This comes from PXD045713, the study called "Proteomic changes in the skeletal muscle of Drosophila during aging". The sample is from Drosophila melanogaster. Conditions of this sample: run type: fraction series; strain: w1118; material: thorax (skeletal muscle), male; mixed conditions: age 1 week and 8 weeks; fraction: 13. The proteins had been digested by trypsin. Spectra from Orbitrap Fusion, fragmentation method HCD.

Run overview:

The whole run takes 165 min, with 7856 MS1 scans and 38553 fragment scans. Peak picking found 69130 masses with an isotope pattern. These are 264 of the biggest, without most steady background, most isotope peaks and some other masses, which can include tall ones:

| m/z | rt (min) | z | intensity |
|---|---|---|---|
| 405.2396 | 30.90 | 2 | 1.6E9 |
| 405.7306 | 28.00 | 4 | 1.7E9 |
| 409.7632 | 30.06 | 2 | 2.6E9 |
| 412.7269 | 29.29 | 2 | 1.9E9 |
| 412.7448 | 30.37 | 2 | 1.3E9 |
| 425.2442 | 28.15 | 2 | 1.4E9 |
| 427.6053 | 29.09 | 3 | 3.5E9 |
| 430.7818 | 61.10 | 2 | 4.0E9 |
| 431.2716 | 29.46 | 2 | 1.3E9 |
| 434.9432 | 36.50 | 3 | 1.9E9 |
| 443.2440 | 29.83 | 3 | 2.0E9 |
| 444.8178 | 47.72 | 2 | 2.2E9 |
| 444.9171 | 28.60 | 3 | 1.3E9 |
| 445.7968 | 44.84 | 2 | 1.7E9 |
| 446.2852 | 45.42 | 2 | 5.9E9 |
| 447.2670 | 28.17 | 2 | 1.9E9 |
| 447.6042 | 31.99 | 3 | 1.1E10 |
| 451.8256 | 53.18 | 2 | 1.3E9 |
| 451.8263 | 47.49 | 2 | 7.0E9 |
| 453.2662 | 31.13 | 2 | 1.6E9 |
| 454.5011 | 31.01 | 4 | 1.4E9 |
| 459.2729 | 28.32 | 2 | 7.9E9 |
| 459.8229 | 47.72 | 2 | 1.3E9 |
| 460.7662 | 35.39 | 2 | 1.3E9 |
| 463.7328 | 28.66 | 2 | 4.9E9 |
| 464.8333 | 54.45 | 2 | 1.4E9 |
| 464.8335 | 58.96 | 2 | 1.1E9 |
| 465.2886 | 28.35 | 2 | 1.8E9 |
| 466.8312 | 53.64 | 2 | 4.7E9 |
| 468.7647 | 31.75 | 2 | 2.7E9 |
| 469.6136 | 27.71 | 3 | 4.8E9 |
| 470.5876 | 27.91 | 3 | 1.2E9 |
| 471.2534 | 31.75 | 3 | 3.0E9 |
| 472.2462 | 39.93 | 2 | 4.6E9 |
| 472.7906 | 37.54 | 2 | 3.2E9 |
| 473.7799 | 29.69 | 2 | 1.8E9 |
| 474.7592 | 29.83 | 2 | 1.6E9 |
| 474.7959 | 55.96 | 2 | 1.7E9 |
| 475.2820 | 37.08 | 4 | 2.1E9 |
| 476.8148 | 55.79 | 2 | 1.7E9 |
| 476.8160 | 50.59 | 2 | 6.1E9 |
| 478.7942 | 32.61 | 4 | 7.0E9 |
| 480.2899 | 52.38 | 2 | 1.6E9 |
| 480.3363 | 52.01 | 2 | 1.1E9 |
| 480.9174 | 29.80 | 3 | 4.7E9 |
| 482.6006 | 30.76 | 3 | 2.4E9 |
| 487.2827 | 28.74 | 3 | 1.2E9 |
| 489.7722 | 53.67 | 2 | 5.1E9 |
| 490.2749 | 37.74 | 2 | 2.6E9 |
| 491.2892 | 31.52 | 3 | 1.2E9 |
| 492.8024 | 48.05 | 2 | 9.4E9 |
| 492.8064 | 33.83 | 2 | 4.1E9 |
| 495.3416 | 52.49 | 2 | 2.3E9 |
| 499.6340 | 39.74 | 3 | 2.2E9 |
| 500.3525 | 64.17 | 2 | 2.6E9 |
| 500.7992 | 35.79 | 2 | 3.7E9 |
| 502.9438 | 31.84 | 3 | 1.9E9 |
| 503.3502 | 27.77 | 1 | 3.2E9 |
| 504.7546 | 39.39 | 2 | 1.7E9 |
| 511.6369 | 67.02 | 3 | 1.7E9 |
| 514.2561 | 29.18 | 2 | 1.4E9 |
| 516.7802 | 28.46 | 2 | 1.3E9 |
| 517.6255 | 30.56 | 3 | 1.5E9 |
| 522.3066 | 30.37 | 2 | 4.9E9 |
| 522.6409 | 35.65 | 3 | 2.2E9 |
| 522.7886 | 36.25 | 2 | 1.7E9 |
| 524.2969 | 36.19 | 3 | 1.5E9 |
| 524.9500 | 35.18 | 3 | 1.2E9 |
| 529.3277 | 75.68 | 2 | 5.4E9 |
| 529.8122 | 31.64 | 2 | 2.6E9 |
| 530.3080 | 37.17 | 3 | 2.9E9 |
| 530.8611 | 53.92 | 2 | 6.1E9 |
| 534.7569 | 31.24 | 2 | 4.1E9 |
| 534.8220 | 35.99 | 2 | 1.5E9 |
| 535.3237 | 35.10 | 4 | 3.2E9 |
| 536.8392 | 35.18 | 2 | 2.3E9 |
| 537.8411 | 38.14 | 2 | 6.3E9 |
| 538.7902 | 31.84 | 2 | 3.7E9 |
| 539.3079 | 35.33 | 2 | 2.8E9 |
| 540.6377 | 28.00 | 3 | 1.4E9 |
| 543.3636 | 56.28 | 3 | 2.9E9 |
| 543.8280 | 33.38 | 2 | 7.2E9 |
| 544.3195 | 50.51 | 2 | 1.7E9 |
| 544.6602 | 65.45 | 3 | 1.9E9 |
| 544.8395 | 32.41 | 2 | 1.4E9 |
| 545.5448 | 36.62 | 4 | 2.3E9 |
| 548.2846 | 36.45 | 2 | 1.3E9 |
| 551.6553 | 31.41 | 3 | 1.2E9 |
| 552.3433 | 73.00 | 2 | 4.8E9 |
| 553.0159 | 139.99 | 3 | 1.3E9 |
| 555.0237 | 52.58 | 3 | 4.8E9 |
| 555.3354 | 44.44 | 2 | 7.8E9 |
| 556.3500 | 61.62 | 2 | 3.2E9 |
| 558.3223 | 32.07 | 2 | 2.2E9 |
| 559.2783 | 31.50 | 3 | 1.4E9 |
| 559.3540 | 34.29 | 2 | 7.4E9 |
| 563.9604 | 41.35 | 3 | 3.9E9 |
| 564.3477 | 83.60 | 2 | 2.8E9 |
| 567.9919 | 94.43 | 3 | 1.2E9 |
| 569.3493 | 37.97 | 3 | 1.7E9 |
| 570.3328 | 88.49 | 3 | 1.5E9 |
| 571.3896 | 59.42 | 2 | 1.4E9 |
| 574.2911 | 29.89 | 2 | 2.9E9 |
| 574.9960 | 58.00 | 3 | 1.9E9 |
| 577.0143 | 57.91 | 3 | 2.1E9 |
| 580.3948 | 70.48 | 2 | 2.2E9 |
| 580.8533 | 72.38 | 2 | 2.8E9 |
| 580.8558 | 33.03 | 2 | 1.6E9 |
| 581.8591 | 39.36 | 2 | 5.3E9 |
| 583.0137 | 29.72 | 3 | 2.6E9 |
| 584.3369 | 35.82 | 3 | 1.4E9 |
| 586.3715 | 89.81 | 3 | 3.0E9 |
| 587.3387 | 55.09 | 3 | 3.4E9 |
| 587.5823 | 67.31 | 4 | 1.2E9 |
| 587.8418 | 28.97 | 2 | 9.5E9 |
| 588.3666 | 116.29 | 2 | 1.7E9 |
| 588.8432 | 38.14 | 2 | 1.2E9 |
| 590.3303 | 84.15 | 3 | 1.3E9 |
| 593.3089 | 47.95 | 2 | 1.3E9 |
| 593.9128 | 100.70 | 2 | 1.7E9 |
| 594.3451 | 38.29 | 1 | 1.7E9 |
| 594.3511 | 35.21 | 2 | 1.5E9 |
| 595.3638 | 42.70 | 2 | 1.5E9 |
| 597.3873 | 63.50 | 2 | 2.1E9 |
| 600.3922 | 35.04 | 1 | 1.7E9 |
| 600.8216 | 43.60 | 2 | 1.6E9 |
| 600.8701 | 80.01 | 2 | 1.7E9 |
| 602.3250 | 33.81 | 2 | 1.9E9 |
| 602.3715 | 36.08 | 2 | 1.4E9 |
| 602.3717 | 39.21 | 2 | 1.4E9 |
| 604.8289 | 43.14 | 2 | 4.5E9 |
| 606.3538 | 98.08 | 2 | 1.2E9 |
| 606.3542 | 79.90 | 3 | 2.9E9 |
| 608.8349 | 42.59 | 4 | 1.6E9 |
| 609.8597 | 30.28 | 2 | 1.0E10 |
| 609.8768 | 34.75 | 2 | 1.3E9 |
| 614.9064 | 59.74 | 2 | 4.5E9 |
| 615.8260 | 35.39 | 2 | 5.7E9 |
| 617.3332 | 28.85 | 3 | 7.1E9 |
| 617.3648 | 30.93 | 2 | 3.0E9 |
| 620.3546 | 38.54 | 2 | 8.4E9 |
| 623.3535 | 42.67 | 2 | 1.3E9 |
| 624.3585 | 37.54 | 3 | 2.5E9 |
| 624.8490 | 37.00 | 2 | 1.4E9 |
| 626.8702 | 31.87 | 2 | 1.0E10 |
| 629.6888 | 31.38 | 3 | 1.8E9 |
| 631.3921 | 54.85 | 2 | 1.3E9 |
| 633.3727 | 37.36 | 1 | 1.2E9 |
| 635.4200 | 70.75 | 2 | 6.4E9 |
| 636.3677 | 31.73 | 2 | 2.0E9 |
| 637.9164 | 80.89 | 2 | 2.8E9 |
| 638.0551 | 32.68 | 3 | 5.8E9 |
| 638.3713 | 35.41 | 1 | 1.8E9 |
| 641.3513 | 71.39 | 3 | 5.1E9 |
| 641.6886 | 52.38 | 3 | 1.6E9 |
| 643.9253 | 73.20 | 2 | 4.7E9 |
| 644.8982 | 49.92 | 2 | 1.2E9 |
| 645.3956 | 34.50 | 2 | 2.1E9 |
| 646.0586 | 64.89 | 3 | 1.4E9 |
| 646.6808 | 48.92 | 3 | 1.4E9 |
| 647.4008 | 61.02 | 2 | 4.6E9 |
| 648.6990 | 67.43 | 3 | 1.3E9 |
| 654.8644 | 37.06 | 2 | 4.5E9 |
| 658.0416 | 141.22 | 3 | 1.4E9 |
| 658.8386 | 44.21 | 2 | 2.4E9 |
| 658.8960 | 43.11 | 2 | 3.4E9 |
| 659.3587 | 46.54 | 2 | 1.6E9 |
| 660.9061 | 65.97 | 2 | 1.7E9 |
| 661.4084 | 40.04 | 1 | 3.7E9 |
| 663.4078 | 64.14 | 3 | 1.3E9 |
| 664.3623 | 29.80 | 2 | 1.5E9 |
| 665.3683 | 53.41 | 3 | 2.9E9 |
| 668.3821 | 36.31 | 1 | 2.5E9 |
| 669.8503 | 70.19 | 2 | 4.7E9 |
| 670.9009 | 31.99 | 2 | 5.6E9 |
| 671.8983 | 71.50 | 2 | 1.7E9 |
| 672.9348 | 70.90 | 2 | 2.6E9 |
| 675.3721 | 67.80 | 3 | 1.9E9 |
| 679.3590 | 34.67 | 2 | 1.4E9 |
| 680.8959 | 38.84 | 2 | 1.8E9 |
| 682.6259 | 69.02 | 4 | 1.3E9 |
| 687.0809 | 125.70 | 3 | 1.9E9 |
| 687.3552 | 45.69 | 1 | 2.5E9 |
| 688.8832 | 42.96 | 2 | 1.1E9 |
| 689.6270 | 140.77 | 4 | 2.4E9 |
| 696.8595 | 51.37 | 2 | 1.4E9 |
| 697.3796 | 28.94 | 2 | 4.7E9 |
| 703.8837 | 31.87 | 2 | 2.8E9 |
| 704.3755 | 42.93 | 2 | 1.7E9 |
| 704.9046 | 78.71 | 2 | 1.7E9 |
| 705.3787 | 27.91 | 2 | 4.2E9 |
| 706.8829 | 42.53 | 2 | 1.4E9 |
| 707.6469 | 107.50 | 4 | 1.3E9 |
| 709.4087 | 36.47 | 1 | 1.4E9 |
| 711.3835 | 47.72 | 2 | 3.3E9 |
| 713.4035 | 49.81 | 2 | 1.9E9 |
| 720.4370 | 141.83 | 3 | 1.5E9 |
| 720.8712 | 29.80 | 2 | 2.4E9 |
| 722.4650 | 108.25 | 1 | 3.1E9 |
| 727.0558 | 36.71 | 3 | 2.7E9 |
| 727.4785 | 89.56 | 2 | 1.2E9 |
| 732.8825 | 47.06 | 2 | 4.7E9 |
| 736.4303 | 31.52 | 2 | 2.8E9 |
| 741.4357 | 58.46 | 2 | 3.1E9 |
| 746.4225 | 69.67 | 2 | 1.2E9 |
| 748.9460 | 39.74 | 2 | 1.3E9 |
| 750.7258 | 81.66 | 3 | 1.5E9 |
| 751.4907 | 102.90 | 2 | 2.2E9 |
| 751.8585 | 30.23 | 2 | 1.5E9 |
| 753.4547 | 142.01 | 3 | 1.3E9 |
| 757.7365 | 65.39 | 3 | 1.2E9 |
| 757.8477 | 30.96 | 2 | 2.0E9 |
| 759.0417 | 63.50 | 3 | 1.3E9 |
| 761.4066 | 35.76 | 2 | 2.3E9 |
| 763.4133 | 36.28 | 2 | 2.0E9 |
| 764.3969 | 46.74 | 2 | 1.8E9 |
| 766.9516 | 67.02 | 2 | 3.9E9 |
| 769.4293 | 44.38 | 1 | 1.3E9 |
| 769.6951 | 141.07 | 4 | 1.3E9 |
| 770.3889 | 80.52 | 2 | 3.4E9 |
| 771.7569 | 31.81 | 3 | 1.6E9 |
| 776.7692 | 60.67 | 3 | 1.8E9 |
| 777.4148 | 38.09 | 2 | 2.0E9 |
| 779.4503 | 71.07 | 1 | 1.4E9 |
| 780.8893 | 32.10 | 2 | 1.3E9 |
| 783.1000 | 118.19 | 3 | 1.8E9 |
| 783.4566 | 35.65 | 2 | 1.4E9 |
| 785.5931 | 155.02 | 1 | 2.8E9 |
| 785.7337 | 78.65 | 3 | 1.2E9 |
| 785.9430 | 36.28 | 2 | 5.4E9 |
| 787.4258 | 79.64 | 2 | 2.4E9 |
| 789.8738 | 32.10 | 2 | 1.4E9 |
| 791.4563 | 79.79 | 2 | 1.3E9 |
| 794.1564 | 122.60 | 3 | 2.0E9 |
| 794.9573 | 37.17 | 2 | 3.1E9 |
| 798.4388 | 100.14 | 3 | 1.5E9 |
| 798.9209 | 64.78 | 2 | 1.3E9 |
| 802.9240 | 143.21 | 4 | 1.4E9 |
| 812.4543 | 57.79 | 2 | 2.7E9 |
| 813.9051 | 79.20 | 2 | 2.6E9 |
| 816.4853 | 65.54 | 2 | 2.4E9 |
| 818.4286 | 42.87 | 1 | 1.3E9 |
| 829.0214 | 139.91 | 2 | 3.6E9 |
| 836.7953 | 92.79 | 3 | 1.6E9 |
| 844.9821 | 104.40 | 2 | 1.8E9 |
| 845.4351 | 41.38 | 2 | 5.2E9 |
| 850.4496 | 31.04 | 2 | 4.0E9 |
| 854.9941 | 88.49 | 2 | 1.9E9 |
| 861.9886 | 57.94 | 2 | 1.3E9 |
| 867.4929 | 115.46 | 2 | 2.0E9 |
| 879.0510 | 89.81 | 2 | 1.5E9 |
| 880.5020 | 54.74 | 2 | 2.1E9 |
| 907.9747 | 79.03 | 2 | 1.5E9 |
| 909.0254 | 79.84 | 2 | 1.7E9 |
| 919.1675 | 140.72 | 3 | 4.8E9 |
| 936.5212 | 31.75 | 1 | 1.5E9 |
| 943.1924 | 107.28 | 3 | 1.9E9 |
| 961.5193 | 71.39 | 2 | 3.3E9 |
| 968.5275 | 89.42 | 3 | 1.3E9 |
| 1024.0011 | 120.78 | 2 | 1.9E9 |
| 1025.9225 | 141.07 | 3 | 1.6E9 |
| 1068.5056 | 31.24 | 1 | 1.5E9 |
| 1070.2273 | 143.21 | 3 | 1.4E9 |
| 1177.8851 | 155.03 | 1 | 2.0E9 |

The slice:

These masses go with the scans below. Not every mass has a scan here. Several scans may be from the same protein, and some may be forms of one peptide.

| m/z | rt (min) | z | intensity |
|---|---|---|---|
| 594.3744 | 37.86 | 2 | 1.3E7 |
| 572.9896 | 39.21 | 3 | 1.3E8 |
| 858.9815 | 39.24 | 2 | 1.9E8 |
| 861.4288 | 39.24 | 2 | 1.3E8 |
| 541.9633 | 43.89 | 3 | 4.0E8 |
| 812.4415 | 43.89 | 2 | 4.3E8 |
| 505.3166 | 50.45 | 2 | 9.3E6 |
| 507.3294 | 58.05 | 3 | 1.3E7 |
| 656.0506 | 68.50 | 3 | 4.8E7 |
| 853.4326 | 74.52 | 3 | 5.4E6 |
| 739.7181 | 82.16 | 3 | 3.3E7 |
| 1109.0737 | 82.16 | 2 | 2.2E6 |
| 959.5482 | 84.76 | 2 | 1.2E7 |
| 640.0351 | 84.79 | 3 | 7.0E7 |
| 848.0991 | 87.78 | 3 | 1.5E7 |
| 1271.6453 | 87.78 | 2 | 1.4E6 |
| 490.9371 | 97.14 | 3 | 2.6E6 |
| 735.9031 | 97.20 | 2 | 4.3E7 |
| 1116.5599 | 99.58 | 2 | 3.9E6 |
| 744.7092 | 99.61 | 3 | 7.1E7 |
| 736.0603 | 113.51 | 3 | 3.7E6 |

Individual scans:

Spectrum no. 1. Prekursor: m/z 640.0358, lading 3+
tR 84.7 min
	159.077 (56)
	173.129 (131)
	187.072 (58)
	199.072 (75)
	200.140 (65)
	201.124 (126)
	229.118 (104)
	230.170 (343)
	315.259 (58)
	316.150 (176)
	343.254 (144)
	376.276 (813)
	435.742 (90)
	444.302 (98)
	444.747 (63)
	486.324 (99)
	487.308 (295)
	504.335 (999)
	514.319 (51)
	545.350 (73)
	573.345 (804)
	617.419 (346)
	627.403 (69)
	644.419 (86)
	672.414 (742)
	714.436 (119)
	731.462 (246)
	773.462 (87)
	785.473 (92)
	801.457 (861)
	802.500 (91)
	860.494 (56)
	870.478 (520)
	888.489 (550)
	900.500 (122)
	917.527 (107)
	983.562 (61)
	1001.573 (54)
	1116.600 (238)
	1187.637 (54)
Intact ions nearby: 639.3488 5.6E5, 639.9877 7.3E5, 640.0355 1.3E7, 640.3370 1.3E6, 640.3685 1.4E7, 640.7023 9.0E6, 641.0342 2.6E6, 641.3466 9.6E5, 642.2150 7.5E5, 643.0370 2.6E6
Interpreted peaks: 376.276 is y1, 504.335 is y2, 617.419 is y3, 731.462 is y4, 802.500 is y5, 917.527 is y6, 343.254 is b1, 444.302 is b2, 573.345 is b3, 672.414 is b4, 801.457 is b5, 888.489 is b6, 1001.573 is b7, 1116.600 is b8, 1187.637 is b9, 486.324 is y2-18, 487.308 is y2-17, 714.436 is y4-17, 785.473 is y5-17, 900.500 is y6-17, 870.478 is b6-18, 983.562 is b7-18, 315.259 is a1, 545.350 is a3, 644.419 is a4, 773.462 is a5, 860.494 is a6, 159.077 is int DA-28, 173.129 is int SL-28, 187.072 is int DA, 201.124 is int SL, 229.118 is int EV, 316.150 is int VES, 230.170 is cleaved tag
ID: [TMT6plex]-ITEVESLDANLQK[TMT6plex] (confidence 99%)

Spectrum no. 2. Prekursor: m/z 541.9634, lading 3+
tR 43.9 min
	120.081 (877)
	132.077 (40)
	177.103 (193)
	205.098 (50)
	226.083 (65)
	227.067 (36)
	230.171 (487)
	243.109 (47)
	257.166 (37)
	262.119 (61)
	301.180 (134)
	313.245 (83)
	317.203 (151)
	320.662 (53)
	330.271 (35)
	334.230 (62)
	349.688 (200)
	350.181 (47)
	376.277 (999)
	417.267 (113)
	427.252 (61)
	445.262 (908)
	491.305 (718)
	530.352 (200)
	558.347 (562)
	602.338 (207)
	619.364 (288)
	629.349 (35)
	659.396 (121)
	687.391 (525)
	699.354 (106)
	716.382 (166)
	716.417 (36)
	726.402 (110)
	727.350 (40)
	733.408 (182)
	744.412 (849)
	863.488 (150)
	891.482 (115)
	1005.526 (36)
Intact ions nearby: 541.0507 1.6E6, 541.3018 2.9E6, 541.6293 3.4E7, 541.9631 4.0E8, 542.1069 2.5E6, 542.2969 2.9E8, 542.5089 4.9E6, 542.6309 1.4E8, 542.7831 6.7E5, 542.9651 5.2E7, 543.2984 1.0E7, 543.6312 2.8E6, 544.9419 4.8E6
Interpreted peaks: 376.277 is y1, 491.305 is y2, 619.364 is y3, 733.408 is y4, 317.203 is b1, 445.262 is b2, 558.347 is b3, 687.391 is b4, 744.412 is b5, 891.482 is b6, 1005.526 is b7, 602.338 is y3-17, 301.180 is y3-18^2+, 716.382 is y4-17, 427.252 is b2-18, 726.402 is b5-18, 417.267 is a2, 530.352 is a3, 659.396 is a4, 716.417 is a5, 863.488 is a6, 177.103 is int GF-28, 205.098 is int GF, 243.109 is int NQ, 262.119 is int FN, 120.081 is immonium F, 230.171 is cleaved tag
ID: [TMT6plex]-SQLEGFNQDK[TMT6plex] (confidence 99%)

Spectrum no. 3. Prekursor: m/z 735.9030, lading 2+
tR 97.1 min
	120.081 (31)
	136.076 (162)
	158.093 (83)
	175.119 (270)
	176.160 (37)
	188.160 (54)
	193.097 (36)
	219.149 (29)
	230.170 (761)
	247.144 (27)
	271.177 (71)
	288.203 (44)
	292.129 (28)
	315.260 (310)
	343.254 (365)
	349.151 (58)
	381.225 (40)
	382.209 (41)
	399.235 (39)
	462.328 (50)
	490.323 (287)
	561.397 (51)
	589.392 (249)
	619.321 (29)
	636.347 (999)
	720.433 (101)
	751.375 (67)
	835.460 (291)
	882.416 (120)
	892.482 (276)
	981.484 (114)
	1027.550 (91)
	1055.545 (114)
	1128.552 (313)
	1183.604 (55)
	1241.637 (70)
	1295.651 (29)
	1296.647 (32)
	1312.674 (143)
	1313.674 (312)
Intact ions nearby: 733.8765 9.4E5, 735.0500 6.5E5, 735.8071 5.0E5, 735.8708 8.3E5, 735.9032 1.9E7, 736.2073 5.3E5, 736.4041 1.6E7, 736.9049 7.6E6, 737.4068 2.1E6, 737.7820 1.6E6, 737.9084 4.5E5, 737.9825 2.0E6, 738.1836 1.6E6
Interpreted peaks: 175.119 is y1, 288.203 is y2, 636.347 is y5, 751.375 is y6, 882.416 is y7, 981.484 is y8, 1128.552 is y9, 343.254 is b1, 490.323 is b2, 589.392 is b3, 720.433 is b4, 835.460 is b5, 892.482 is b6, 1055.545 is b7, 1183.604 is b8, 158.093 is y1-17, 271.177 is y2-17, 399.235 is y3-17, 619.321 is y5-17, 315.260 is a1, 462.328 is a2, 561.397 is a3, 1027.550 is a7, 219.149 is int FV-28, 247.144 is int FV, 292.129 is int YQ, 349.151 is int GYQ, 120.081 is immonium F, 136.076 is immonium Y, 230.170 is cleaved tag
ID: [TMT6plex]-IFVMDGYQLR (confidence 99%)

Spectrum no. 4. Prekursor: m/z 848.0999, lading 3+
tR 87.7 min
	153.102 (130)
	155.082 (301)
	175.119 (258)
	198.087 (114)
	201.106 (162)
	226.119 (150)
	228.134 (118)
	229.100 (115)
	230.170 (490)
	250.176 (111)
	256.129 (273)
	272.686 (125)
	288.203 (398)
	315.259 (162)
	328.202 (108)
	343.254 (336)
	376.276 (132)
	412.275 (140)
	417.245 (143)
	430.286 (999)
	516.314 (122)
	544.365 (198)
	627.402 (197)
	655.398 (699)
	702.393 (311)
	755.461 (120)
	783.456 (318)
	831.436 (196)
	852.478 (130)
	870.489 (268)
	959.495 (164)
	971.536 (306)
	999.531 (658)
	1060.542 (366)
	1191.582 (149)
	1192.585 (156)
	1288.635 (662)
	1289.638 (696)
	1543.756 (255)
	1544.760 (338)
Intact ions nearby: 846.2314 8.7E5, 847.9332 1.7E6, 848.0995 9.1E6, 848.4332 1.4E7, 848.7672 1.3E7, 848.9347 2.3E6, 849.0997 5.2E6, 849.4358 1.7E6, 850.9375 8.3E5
Interpreted peaks: 175.119 is y1, 288.203 is y2, 417.245 is y3, 516.314 is y4, 702.393 is y5, 831.436 is y6, 959.495 is y7, 1060.542 is y8, 1191.582 is y9, 1288.635 is y10, 1543.756 is y13, 343.254 is b1, 430.286 is b2, 655.398 is b4, 783.456 is b5, 870.489 is b6, 999.531 is b7, 412.275 is b2-18, 852.478 is b6-18, 315.259 is a1, 627.402 is a4, 755.461 is a5, 971.536 is a7, 155.082 is int PG, 201.106 is int PM-28, 226.119 is int PQ, 229.100 is int PM, 256.129 is int PGT, 230.170 is cleaved tag, 1192.585 is y9 iso1, 1289.638 is y10 iso1, 1544.760 is y13 iso1
ID: [TMT6plex]-ISPQQSEPGTPMTQEWVEIR (confidence 99%)

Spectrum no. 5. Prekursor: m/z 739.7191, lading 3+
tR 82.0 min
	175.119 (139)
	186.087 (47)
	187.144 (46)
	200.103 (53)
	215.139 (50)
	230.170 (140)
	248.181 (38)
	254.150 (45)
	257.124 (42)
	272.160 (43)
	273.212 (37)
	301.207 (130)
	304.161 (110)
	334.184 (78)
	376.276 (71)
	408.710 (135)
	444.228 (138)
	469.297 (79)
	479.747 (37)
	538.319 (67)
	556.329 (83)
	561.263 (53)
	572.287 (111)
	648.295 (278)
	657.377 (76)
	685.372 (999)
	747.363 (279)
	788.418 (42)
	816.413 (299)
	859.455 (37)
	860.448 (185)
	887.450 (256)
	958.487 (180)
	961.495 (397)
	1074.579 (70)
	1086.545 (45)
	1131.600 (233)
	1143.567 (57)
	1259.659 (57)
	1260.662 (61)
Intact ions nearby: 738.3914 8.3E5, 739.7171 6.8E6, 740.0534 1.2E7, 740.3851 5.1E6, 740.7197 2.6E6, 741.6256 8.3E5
Interpreted peaks: 175.119 is y1, 304.161 is y2, 561.263 is y4, 648.295 is y5, 747.363 is y6, 860.448 is y7, 961.495 is y8, 1074.579 is y9, 1131.600 is y10, 1259.659 is y11, 301.207 is b1, 469.297 is b3, 556.329 is b4, 685.372 is b5, 816.413 is b6, 887.450 is b7, 958.487 is b8, 1086.545 is b9, 1143.567 is b10, 538.319 is b4-18, 273.212 is a1, 657.377 is a5, 788.418 is a6, 859.455 is a7, 186.087 is int QG, 187.144 is int IT-28, 200.103 is int AQ, 215.139 is int IT, 254.150 is int GIT-18, 257.124 is int AQG, 272.160 is int GIT, 230.170 is cleaved tag, 1260.662 is y11 iso1
ID: [TMT6plex]-APASEMAAQGITLVSQEER (confidence 99%)

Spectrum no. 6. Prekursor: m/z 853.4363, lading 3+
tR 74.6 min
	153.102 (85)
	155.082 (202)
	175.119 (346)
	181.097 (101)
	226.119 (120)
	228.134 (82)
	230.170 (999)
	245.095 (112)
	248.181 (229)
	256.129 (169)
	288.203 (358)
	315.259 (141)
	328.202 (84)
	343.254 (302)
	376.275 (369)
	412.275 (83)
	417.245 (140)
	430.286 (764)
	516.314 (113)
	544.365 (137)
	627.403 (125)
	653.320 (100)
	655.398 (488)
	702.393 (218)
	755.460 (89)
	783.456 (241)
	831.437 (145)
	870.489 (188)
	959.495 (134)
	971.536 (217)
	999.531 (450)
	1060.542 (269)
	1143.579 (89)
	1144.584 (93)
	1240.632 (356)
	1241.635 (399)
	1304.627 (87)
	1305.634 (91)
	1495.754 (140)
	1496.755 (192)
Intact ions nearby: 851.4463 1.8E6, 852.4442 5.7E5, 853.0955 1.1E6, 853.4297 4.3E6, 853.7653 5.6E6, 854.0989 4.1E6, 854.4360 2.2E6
Against scan 4, the neutral mass is about 16.01 Da heavier. The peaks in common include scan 4's y1, y2, y3, y4, y5, y6, y7 and y8. Moved by the same mass: that scan's y10 to 1304.627.
Interpreted peaks: 175.119 is y1, 288.203 is y2, 417.245 is y3, 516.314 is y4, 702.393 is y5, 831.437 is y6, 959.495 is y7, 1060.542 is y8, 1304.627 is y10, 343.254 is b1, 430.286 is b2, 655.398 is b4, 783.456 is b5, 870.489 is b6, 999.531 is b7, 1143.579 is y9-64, 1240.632 is y10-64, 1495.754 is y13-64, 412.275 is b2-18, 315.259 is a1, 627.403 is a4, 755.460 is a5, 971.536 is a7, 155.082 is int PG, 226.119 is int PQ, 245.095 is int PM[Oxidation], 256.129 is int PGT, 230.170 is cleaved tag, 1144.584 is y9-64 iso1, 1241.635 is y10-64 iso1, 1305.634 is y10 iso1, 1496.755 is y13-64 iso1
ID: [TMT6plex]-ISPQQSEPGTPM[Oxidation]TQEWVEIR (confidence 90%)

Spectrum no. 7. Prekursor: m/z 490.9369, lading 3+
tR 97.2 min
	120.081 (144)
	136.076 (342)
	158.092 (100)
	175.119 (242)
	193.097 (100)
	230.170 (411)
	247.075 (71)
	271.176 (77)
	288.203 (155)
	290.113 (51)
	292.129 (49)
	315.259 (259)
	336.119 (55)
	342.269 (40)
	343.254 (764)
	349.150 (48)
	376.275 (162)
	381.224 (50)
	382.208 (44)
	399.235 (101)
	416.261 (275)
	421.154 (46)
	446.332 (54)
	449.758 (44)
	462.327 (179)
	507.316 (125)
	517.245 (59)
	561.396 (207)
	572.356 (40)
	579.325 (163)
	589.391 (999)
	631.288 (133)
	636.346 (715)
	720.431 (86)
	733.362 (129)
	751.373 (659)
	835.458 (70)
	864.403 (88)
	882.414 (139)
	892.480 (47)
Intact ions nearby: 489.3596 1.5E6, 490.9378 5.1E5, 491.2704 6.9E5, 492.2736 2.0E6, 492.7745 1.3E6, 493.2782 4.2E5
Same neutral mass as scan 3, at another charge and at about the same time. The peaks in common include scan 3's b4, b5, b6, y1, y2, y5, y6 and y7.
Interpreted peaks: 175.119 is y1, 288.203 is y2, 416.261 is y3, 579.325 is y4, 636.346 is y5, 751.373 is y6, 882.414 is y7, 343.254 is b1, 589.391 is b3, 720.431 is b4, 835.458 is b5, 892.480 is b6, 158.092 is y1-17, 271.176 is y2-17, 399.235 is y3-17, 733.362 is y6-18, 864.403 is y7-18, 315.259 is a1, 462.327 is a2, 561.396 is a3, 247.075 is int MD, 292.129 is int YQ, 336.119 is int DGY, 349.150 is int GYQ, 120.081 is immonium F, 136.076 is immonium Y, 230.170 is cleaved tag
ID: [TMT6plex]-IFVMDGYQLR (confidence 99%)

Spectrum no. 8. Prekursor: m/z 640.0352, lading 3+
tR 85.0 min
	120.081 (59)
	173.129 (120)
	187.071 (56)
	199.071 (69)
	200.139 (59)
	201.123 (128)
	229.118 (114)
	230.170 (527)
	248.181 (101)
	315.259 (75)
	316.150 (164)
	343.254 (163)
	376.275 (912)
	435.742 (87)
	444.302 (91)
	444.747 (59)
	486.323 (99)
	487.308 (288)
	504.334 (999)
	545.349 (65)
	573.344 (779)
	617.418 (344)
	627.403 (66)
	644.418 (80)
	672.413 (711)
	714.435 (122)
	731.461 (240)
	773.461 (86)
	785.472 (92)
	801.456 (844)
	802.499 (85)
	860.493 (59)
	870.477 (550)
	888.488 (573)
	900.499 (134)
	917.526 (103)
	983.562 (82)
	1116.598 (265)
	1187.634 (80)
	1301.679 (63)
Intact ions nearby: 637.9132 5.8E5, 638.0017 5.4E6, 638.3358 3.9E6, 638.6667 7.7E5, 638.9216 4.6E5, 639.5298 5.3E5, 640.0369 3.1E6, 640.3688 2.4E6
Same precursor as scan 1 and at about the same time. The peaks in common include scan 1's b8, b9, y1, y2, y3, y4, y5 and y6.
Interpreted peaks: 376.275 is y1, 504.334 is y2, 617.418 is y3, 731.461 is y4, 802.499 is y5, 917.526 is y6, 343.254 is b1, 444.302 is b2, 573.344 is b3, 672.413 is b4, 801.456 is b5, 888.488 is b6, 1116.598 is b8, 1187.634 is b9, 1301.679 is b10, 486.323 is y2-18, 487.308 is y2-17, 714.435 is y4-17, 785.472 is y5-17, 900.499 is y6-17, 870.477 is b6-18, 983.562 is b7-18, 315.259 is a1, 545.349 is a3, 644.418 is a4, 773.461 is a5, 860.493 is a6, 173.129 is int SL-28, 187.071 is int DA, 201.123 is int SL, 229.118 is int EV, 316.150 is int VES, 230.170 is cleaved tag
ID: [TMT6plex]-ITEVESLDANLQK[TMT6plex] (confidence 99%)

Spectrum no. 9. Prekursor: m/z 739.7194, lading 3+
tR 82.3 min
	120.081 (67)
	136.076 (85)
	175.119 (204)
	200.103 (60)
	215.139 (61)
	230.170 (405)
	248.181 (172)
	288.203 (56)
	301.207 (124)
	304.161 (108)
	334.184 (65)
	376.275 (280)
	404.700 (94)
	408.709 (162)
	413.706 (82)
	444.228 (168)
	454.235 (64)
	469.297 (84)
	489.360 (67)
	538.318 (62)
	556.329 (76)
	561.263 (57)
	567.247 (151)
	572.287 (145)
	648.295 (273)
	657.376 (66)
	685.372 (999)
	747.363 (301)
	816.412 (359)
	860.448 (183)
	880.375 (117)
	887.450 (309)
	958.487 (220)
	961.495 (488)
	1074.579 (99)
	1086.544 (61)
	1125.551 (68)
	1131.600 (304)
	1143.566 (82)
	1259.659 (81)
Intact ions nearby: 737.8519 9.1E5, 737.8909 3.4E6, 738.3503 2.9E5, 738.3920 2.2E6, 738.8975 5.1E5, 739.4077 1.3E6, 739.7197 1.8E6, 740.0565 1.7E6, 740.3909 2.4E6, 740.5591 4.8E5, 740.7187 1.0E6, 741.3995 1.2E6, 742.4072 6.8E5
The same precursor as scan 5 and at about the same time. Shared peaks include that scan's y4, y5, y6, y7, y8, y9, y10 and y11.
Interpreted peaks: 175.119 is y1, 304.161 is y2, 561.263 is y4, 648.295 is y5, 747.363 is y6, 860.448 is y7, 961.495 is y8, 1074.579 is y9, 1131.600 is y10, 1259.659 is y11, 301.207 is b1, 469.297 is b3, 556.329 is b4, 685.372 is b5, 816.412 is b6, 887.450 is b7, 958.487 is b8, 1086.544 is b9, 1143.566 is b10, 538.318 is b4-18, 1125.551 is b10-18, 657.376 is a5, 200.103 is int AQ, 215.139 is int IT, 230.170 is cleaved tag
ID: [TMT6plex]-APASEMAAQGITLVSQEER (confidence 99%)

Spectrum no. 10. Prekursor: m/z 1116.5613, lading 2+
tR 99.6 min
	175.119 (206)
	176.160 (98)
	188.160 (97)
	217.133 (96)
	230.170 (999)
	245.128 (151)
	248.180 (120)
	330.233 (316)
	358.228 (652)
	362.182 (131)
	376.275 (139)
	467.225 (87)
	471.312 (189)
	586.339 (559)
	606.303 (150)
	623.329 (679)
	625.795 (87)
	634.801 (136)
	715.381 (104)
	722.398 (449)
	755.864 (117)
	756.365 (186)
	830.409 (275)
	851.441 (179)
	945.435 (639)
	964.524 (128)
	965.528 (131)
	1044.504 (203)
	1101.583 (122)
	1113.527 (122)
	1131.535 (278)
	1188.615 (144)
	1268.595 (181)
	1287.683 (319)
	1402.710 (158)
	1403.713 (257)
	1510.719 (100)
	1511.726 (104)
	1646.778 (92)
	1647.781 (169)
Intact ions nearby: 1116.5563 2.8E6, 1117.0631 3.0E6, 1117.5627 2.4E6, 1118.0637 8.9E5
Interpreted peaks: 175.119 is y1, 623.329 is y5, 722.398 is y6, 851.441 is y7, 964.524 is y8, 1101.583 is y9, 1188.615 is y10, 1287.683 is y11, 1402.710 is y12, 1646.778 is y14, 358.228 is b1, 471.312 is b2, 586.339 is b3, 715.381 is b4, 830.409 is b5, 945.435 is b6, 1044.504 is b7, 1131.535 is b8, 1268.595 is b9, 634.801 is b9^2+, 1510.719 is b11, 755.864 is b11^2+, 362.182 is y3-17, 606.303 is y5-17, 1113.527 is b8-18, 625.795 is b9-18^2+, 330.233 is a1, 217.133 is int PF-28, 245.128 is int PF, 467.225 is int SHIE, 230.170 is cleaved tag, 756.365 is b11^2+ iso1, 965.528 is y8 iso1, 1403.713 is y12 iso1, 1511.726 is b11 iso1, 1647.781 is y14 iso1
ID: [TMT6plex]-QLDEDDVSHIEVPFFGR (confidence 99%)

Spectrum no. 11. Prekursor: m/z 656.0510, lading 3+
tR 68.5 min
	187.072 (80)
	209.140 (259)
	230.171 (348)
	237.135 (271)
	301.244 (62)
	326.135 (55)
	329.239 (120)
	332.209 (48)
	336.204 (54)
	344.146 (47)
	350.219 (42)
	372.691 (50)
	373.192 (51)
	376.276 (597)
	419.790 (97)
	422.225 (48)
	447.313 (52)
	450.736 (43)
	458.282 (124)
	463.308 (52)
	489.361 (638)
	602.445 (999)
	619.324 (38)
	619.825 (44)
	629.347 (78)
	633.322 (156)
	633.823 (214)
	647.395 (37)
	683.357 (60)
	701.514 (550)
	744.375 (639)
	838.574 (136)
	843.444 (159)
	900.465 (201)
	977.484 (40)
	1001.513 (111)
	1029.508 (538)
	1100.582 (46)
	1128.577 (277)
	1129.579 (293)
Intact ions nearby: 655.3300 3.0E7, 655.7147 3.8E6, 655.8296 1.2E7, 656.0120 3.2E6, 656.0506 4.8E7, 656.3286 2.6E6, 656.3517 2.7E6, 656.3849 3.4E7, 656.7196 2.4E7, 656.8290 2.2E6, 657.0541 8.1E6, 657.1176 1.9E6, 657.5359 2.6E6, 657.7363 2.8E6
Interpreted peaks: 376.276 is y1, 489.361 is y2, 602.445 is y3, 701.514 is y4, 838.574 is y5, 419.790 is y5^2+, 329.239 is b1, 458.282 is b2, 629.347 is b4, 744.375 is b5, 843.444 is b6, 900.465 is b7, 1029.508 is b8, 1128.577 is b9, 633.322 is b10^2+, 301.244 is a1, 1001.513 is a8, 1100.582 is a9, 187.072 is int EG, 209.140 is int VH-28, 237.135 is int VH, 336.204 is int VHV, 350.219 is int HVI, 230.171 is cleaved tag, 633.823 is b10^2+ iso1, 1129.579 is b9 iso1
ID: [TMT6plex]-VEGNDVGEVHVILK[TMT6plex] (confidence 99%)

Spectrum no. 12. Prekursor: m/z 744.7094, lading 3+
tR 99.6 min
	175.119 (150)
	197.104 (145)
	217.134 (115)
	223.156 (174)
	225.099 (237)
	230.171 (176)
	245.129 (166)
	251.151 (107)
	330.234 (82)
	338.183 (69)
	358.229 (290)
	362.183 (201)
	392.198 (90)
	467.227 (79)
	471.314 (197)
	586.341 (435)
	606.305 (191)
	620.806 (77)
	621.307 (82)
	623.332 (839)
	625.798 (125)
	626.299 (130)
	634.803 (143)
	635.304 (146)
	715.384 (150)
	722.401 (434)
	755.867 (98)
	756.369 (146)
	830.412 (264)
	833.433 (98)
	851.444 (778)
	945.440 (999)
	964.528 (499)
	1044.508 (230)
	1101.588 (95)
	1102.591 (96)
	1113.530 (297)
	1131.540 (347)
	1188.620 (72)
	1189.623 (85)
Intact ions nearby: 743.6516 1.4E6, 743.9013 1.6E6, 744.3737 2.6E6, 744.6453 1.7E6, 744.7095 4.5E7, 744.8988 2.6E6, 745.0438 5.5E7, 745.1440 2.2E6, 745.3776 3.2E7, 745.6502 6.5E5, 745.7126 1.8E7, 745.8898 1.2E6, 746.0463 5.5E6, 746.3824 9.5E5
The same neutral mass as scan 10, in a different charge state and at about the same time. The peaks in common include scan 10's b11^2+, y1, y5, y6, y7, y8, y9 and y10.
Interpreted peaks: 175.119 is y1, 623.332 is y5, 722.401 is y6, 851.444 is y7, 964.528 is y8, 1101.588 is y9, 1188.620 is y10, 358.229 is b1, 471.314 is b2, 586.341 is b3, 715.384 is b4, 830.412 is b5, 945.440 is b6, 1044.508 is b7, 1131.540 is b8, 634.803 is b9^2+, 755.867 is b11^2+, 362.183 is y3-17, 606.305 is y5-17, 833.433 is y7-18, 1113.530 is b8-18, 625.798 is b9-18^2+, 330.234 is a1, 197.104 is int SH-28, 217.134 is int PF-28, 223.156 is int HI-28, 225.099 is int SH, 245.129 is int PF, 251.151 is int HI, 338.183 is int SHI, 392.198 is int PFF, 467.227 is int SHIE, 230.171 is cleaved tag, 626.299 is b9-18^2+ iso1, 635.304 is b9^2+ iso1, 756.369 is b11^2+ iso1, 1102.591 is y9 iso1, 1189.623 is y10 iso1
ID: [TMT6plex]-QLDEDDVSHIEVPFFGR (confidence 99%)

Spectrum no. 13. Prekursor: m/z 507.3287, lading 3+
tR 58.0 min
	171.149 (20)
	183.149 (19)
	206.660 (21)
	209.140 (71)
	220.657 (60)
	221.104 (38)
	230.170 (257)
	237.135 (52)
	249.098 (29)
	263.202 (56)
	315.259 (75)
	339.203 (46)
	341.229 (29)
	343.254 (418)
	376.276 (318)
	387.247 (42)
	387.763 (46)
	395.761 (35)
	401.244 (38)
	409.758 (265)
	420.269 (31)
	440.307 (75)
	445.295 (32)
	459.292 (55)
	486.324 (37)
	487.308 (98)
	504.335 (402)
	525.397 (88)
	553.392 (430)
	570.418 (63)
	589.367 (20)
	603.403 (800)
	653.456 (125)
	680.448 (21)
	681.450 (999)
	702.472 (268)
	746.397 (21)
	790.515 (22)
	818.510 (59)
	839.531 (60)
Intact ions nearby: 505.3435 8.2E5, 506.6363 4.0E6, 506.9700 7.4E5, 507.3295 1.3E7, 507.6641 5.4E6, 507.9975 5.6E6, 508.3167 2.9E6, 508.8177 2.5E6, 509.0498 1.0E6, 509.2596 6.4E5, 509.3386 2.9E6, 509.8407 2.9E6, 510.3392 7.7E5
Interpreted peaks: 376.276 is y1, 504.335 is y2, 603.403 is y3, 702.472 is y4, 839.531 is y5, 420.269 is y5^2+, 589.367 is y8^2+, 343.254 is b1, 440.307 is b2, 553.392 is b3, 681.450 is b4, 818.510 is b5, 409.758 is b5^2+, 459.292 is b6^2+, 486.324 is y2-18, 487.308 is y2-17, 401.244 is b5-17^2+, 315.259 is a1, 525.397 is a3, 653.456 is a4, 790.515 is a5, 209.140 is int HV-28, 237.135 is int HV, 339.203 is int PIQ, 230.170 is cleaved tag
ID: [TMT6plex]-LPIQHVVQK[TMT6plex] (confidence 99%)

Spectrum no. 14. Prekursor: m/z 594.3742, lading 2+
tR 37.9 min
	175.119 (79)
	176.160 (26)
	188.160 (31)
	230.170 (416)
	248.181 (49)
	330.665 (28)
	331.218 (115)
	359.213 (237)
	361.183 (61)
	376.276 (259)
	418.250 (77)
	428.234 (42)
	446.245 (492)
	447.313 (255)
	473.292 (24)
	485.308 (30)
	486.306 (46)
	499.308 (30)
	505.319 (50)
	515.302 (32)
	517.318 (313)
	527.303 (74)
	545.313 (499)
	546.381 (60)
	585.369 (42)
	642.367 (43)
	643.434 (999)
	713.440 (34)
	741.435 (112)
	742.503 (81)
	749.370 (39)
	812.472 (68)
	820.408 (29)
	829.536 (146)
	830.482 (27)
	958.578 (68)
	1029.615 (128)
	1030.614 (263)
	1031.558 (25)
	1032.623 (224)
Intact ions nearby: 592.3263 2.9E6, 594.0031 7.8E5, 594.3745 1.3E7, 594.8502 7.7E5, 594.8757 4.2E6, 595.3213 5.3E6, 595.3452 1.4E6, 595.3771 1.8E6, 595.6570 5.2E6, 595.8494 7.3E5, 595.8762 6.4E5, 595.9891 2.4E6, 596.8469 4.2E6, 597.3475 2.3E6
Interpreted peaks: 376.276 is y1, 447.313 is y2, 546.381 is y3, 643.434 is y4, 742.503 is y5, 829.536 is y6, 359.213 is b1, 446.245 is b2, 545.313 is b3, 642.367 is b4, 741.435 is b5, 812.472 is b6, 428.234 is b2-18, 527.303 is b3-18, 331.218 is a1, 418.250 is a2, 517.318 is a3, 713.440 is a5, 585.369 is parent-18^2+, 230.170 is cleaved tag
ID: [TMT6plex]-ESVPVAK[TMT6plex] (confidence 99%)

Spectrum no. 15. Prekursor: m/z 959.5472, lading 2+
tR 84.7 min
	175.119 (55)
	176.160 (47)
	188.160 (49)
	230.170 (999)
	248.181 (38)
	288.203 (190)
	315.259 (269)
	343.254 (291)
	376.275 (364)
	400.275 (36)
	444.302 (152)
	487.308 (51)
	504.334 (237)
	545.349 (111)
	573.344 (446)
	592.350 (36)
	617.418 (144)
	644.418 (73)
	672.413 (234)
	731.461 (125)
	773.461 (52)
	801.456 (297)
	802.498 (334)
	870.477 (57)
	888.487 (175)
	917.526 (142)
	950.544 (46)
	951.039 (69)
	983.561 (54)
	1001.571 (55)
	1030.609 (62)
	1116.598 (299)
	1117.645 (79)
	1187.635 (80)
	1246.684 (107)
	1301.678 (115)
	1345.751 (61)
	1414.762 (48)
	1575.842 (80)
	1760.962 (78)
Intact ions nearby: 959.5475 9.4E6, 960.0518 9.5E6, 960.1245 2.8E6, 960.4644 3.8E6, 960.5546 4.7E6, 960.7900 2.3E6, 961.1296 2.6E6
Same neutral mass as scan 8, at another charge and at about the same time. The peaks in common include scan 8's b9, b10, y1, y2, y3, y4, y5 and y6.
Interpreted peaks: 376.275 is y1, 504.334 is y2, 617.418 is y3, 731.461 is y4, 802.498 is y5, 917.526 is y6, 1030.609 is y7, 1117.645 is y8, 1246.684 is y9, 1345.751 is y10, 1575.842 is y12, 343.254 is b1, 444.302 is b2, 573.344 is b3, 672.413 is b4, 801.456 is b5, 888.487 is b6, 1001.571 is b7, 1116.598 is b8, 1187.635 is b9, 1301.678 is b10, 1414.762 is b11, 487.308 is y2-17, 870.477 is b6-18, 983.561 is b7-18, 315.259 is a1, 545.349 is a3, 644.418 is a4, 773.461 is a5, 950.544 is parent-18^2+, 951.039 is parent-17^2+, 230.170 is cleaved tag
ID: [TMT6plex]-ITEVESLDANLQK[TMT6plex] (confidence 99%)

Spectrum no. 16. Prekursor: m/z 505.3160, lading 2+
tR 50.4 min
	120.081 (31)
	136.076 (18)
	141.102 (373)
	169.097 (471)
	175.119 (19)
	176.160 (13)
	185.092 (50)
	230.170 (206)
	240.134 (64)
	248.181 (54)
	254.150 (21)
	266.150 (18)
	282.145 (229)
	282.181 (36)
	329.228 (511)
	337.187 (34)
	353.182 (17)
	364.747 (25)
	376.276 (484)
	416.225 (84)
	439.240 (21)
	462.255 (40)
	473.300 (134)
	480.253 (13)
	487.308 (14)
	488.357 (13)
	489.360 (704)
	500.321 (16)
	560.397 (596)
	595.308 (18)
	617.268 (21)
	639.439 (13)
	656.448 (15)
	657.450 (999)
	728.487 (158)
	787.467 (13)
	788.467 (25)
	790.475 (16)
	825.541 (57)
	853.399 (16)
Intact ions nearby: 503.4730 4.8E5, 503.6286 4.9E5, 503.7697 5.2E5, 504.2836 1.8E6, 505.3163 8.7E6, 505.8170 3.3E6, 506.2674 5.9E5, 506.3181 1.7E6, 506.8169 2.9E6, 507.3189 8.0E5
Interpreted peaks: 376.276 is y1, 489.360 is y2, 560.397 is y3, 657.450 is y4, 329.228 is y4^2+, 728.487 is y5, 364.747 is y5^2+, 825.541 is y6, 185.092 is b2, 282.145 is b3, 353.182 is b4, 639.439 is y4-18, 254.150 is a3, 141.102 is int AP-28, 169.097 is int AP, 240.134 is int APA, 266.150 is int PAP, 282.181 is int PAL, 337.187 is int APAP, 230.170 is cleaved tag
ID: [Acetyl]-AAPAPALK[TMT6plex] (confidence 99%)

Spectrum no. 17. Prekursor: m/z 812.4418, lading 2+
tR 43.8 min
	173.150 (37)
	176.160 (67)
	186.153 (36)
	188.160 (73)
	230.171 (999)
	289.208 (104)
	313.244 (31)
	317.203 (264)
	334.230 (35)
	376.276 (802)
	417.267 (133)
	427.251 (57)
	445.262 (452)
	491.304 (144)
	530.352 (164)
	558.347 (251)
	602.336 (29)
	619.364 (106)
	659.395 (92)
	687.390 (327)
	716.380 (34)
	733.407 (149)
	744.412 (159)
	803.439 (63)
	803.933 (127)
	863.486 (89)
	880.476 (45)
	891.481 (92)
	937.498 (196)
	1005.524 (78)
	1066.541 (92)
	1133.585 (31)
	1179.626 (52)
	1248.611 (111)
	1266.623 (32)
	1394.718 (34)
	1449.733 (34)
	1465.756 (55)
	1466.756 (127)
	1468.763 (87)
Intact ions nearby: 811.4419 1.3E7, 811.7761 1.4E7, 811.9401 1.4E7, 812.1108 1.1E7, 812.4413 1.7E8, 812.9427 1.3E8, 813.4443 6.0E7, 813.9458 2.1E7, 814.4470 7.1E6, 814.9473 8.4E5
Same neutral mass as scan 2, at another charge and at about the same time. The peaks in common include that scan's b4, b5, b6, b7, y1, y2, y3 and y4.
Interpreted peaks: 376.276 is y1, 491.304 is y2, 619.364 is y3, 733.407 is y4, 880.476 is y5, 937.498 is y6, 1066.541 is y7, 1179.626 is y8, 317.203 is b1, 445.262 is b2, 558.347 is b3, 687.390 is b4, 744.412 is b5, 891.481 is b6, 1005.524 is b7, 1133.585 is b8, 1248.611 is b9, 602.336 is y3-17, 716.380 is y4-17, 427.251 is b2-18, 289.208 is a1, 417.267 is a2, 530.352 is a3, 659.395 is a4, 863.486 is a6, 803.439 is parent-18^2+, 803.933 is parent-17^2+, 230.171 is cleaved tag
ID: [TMT6plex]-SQLEGFNQDK[TMT6plex] (confidence 99%)

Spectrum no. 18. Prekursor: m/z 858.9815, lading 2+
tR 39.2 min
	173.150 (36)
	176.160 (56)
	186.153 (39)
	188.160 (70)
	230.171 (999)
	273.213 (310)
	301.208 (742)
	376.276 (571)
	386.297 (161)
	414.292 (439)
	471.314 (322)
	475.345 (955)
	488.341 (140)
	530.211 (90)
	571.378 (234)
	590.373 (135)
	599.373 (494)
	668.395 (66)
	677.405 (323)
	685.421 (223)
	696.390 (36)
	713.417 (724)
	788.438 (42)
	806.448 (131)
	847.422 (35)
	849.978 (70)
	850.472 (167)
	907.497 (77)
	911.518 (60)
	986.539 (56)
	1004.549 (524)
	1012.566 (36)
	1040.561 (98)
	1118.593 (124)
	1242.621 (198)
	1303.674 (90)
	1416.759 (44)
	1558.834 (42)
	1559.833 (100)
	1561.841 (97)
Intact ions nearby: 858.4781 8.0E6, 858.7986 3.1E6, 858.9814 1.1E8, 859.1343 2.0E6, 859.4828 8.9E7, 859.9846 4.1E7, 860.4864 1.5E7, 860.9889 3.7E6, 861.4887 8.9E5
Interpreted peaks: 376.276 is y1, 475.345 is y2, 590.373 is y3, 677.405 is y4, 806.448 is y5, 907.497 is y6, 1004.549 is y7, 1118.593 is y8, 1303.674 is y10, 1416.759 is y11, 301.208 is b1, 414.292 is b2, 471.314 is b3, 599.373 is b4, 713.417 is b5, 911.518 is b7, 1040.561 is b8, 1242.621 is b10, 788.438 is y5-18, 986.539 is y7-18, 696.390 is b5-17, 273.213 is a1, 386.297 is a2, 571.378 is a4, 685.421 is a5, 1012.566 is a8, 849.978 is parent-18^2+, 850.472 is parent-17^2+, 530.211 is int PTESD, 230.171 is cleaved tag
ID: [TMT6plex]-ALGQNPTESDVK[TMT6plex] (confidence 99%)

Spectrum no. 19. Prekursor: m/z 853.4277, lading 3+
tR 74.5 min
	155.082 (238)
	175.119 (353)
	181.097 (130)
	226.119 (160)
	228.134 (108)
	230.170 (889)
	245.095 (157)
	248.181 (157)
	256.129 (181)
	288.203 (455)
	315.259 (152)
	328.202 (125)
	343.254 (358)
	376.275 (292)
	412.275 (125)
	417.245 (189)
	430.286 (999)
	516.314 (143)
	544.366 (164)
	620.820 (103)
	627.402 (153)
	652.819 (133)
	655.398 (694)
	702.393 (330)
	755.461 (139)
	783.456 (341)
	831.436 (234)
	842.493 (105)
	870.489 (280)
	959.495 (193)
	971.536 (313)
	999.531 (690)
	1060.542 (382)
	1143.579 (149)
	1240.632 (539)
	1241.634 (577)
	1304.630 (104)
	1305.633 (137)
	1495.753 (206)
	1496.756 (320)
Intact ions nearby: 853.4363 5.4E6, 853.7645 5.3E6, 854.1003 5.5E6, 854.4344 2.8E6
The same precursor as scan 6 and at about the same time. The peaks in common include scan 6's y2, y3, y4, y5, y6, y7, y8 and y10.
Interpreted peaks: 175.119 is y1, 288.203 is y2, 417.245 is y3, 516.314 is y4, 702.393 is y5, 831.436 is y6, 959.495 is y7, 1060.542 is y8, 1304.630 is y10, 652.819 is y10^2+, 343.254 is b1, 430.286 is b2, 655.398 is b4, 783.456 is b5, 870.489 is b6, 999.531 is b7, 1143.579 is y9-64, 1240.632 is y10-64, 620.820 is y10-64^2+, 1495.753 is y13-64, 412.275 is b2-18, 315.259 is a1, 627.402 is a4, 755.461 is a5, 842.493 is a6, 971.536 is a7, 155.082 is int PG, 226.119 is int PQ, 245.095 is int PM[Oxidation], 256.129 is int PGT, 230.170 is cleaved tag, 1241.634 is y10-64 iso1, 1305.633 is y10 iso1, 1496.756 is y13-64 iso1
ID: [TMT6plex]-ISPQQSEPGTPM[Oxidation]TQEWVEIR (confidence 99%)

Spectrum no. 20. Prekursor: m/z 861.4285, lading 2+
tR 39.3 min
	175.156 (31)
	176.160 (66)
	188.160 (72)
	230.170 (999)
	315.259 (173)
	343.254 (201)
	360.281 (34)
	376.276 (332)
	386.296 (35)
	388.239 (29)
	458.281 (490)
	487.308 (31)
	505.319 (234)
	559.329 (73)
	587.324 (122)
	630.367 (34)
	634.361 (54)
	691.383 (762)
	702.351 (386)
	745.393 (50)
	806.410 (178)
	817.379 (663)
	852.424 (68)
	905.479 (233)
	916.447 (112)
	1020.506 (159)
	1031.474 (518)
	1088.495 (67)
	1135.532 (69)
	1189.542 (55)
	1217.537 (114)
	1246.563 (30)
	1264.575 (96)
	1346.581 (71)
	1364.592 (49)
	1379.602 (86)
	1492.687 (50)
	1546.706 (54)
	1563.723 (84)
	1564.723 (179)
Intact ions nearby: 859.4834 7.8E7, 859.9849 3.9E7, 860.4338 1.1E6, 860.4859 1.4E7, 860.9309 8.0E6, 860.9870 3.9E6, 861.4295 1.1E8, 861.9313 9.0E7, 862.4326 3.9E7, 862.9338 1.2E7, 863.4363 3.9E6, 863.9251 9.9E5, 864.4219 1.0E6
Interpreted peaks: 376.276 is y1, 505.319 is y2, 634.361 is y3, 691.383 is y4, 806.410 is y5, 905.479 is y6, 1020.506 is y7, 1135.532 is y8, 1264.575 is y9, 1379.602 is y10, 343.254 is b1, 458.281 is b2, 587.324 is b3, 702.351 is b4, 817.379 is b5, 916.447 is b6, 1031.474 is b7, 1088.495 is b8, 1217.537 is b9, 1346.581 is b10, 487.308 is y2-18, 1246.563 is y9-18, 315.259 is a1, 559.329 is a3, 1189.542 is a9, 852.424 is parent-18^2+, 230.170 is cleaved tag
ID: [TMT6plex]-LDEDDVDGEEK[TMT6plex] (confidence 99%)

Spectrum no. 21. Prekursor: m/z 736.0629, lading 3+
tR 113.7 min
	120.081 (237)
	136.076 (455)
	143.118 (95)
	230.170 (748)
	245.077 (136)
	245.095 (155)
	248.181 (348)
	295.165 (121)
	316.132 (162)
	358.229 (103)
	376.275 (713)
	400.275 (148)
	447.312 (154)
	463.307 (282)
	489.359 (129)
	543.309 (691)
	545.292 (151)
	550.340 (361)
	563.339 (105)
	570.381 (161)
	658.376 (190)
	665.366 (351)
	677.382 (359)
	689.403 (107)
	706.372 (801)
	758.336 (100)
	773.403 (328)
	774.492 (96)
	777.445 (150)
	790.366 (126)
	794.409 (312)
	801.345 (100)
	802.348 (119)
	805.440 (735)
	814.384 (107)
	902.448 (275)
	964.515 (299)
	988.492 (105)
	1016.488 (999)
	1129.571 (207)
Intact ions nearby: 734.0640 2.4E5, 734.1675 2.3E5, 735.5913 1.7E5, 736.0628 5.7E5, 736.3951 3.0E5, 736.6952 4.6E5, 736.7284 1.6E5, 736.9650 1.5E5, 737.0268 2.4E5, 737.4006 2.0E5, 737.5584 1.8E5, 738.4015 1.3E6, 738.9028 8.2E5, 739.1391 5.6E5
Interpreted peaks: 376.275 is y1, 463.307 is y2, 550.340 is y3, 665.366 is y4, 794.409 is y5, 964.515 is y7, 545.292 is b2, 658.376 is b3, 773.403 is b4, 902.448 is b5, 1016.488 is b6, 1129.571 is b7, 988.492 is a6, 230.170 is cleaved tag
ID: [TMT6plex]-WEIDENILGLEDSSK[TMT6plex] (confidence 99%)

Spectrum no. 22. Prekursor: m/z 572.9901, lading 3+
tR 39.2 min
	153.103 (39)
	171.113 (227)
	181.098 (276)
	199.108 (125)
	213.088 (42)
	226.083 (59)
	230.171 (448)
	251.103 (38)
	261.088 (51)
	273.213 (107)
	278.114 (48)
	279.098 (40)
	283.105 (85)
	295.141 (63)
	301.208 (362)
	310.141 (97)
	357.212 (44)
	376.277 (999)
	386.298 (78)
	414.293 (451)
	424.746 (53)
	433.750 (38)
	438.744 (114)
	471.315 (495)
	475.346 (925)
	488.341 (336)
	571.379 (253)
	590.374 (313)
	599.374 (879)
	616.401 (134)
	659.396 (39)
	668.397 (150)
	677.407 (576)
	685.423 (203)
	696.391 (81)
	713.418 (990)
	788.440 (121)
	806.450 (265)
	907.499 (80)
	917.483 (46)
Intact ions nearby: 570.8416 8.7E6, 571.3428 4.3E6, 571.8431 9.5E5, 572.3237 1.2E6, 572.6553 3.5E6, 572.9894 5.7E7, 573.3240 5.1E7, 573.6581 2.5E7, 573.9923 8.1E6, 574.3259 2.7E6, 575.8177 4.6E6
Same neutral mass as scan 18, in a different charge state and at about the same time. Recurring here: that scan's b4, b5, y1, y2, y3, y4, y5 and y6.
Interpreted peaks: 376.277 is y1, 475.346 is y2, 590.374 is y3, 677.407 is y4, 806.450 is y5, 907.499 is y6, 301.208 is b1, 414.293 is b2, 471.315 is b3, 599.374 is b4, 713.418 is b5, 659.396 is y4-18, 788.440 is y5-18, 696.391 is b5-17, 273.213 is a1, 386.298 is a2, 571.379 is a4, 685.423 is a5, 171.113 is int LG, 181.098 is int PT-18, 199.108 is int PT, 230.171 is cleaved tag
ID: [TMT6plex]-ALGQNPTESDVK[TMT6plex] (confidence 99%)

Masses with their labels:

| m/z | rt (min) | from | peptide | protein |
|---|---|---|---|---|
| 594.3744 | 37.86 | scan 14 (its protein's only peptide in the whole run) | [TMT6plex]-ESVPVAK[TMT6plex] | Uncharacterized protein, isoform B (Q9VID9) (rests on one peptide) |
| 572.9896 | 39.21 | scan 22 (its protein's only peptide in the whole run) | [TMT6plex]-ALGQNPTESDVK[TMT6plex] | Mlc-c (rests on one peptide) |
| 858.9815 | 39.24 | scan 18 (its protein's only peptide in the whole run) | [TMT6plex]-ALGQNPTESDVK[TMT6plex] | Mlc-c (rests on one peptide) |
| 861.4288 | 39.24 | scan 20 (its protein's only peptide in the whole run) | [TMT6plex]-LDEDDVDGEEK[TMT6plex] | sals (rests on one peptide) |
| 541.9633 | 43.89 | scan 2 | [TMT6plex]-SQLEGFNQDK[TMT6plex] | MIP21378p (D5AEL7) |
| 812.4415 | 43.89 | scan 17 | [TMT6plex]-SQLEGFNQDK[TMT6plex] | MIP21378p (D5AEL7) |
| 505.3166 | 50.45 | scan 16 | [Acetyl]-AAPAPALK[TMT6plex] | MIP21378p (D5AEL7) |
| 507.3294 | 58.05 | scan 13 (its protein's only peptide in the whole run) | [TMT6plex]-LPIQHVVQK[TMT6plex] | CG31145 (rests on one peptide) |
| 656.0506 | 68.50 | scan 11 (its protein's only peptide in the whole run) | [TMT6plex]-VEGNDVGEVHVILK[TMT6plex] | ytr (rests on one peptide) |
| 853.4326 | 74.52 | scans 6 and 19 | [TMT6plex]-ISPQQSEPGTPM[Oxidation]TQEWVEIR | Snx1 |
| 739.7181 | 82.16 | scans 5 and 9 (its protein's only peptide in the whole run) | [TMT6plex]-APASEMAAQGITLVSQEER | alpha-Est1 (rests on one peptide) |
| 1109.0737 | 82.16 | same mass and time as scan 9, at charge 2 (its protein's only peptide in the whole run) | [TMT6plex]-APASEMAAQGITLVSQEER | alpha-Est1 (rests on one peptide) |
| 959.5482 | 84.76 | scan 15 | [TMT6plex]-ITEVESLDANLQK[TMT6plex] | Snx1 |
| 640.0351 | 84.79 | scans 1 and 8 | [TMT6plex]-ITEVESLDANLQK[TMT6plex] | Snx1 |
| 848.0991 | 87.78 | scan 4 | [TMT6plex]-ISPQQSEPGTPMTQEWVEIR | Snx1 |
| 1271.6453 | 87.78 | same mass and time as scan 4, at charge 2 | [TMT6plex]-ISPQQSEPGTPMTQEWVEIR | Snx1 |
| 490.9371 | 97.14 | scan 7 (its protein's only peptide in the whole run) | [TMT6plex]-IFVMDGYQLR | Spn42Da (rests on one peptide) |
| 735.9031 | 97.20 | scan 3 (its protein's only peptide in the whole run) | [TMT6plex]-IFVMDGYQLR | Spn42Da (rests on one peptide) |
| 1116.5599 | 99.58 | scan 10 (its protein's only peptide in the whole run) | [TMT6plex]-QLDEDDVSHIEVPFFGR | ECSIT (rests on one peptide) |
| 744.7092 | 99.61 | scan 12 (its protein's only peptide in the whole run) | [TMT6plex]-QLDEDDVSHIEVPFFGR | ECSIT (rests on one peptide) |
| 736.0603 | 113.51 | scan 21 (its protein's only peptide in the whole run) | [TMT6plex]-WEIDENILGLEDSSK[TMT6plex] | snama (rests on one peptide) |

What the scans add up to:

- Scans 1, 4, 6, 8, 15 and 19: 2 peptides of FI18122p1 (Snx1, Q9VQQ6). These scans cover residues 154-173 and 249-261 of its 458 residues.
- Scans 2, 16 and 17: 2 peptides of MIP21378p (D5AEL7). These scans cover residues 2-9 and 20-29 of its 129 residues.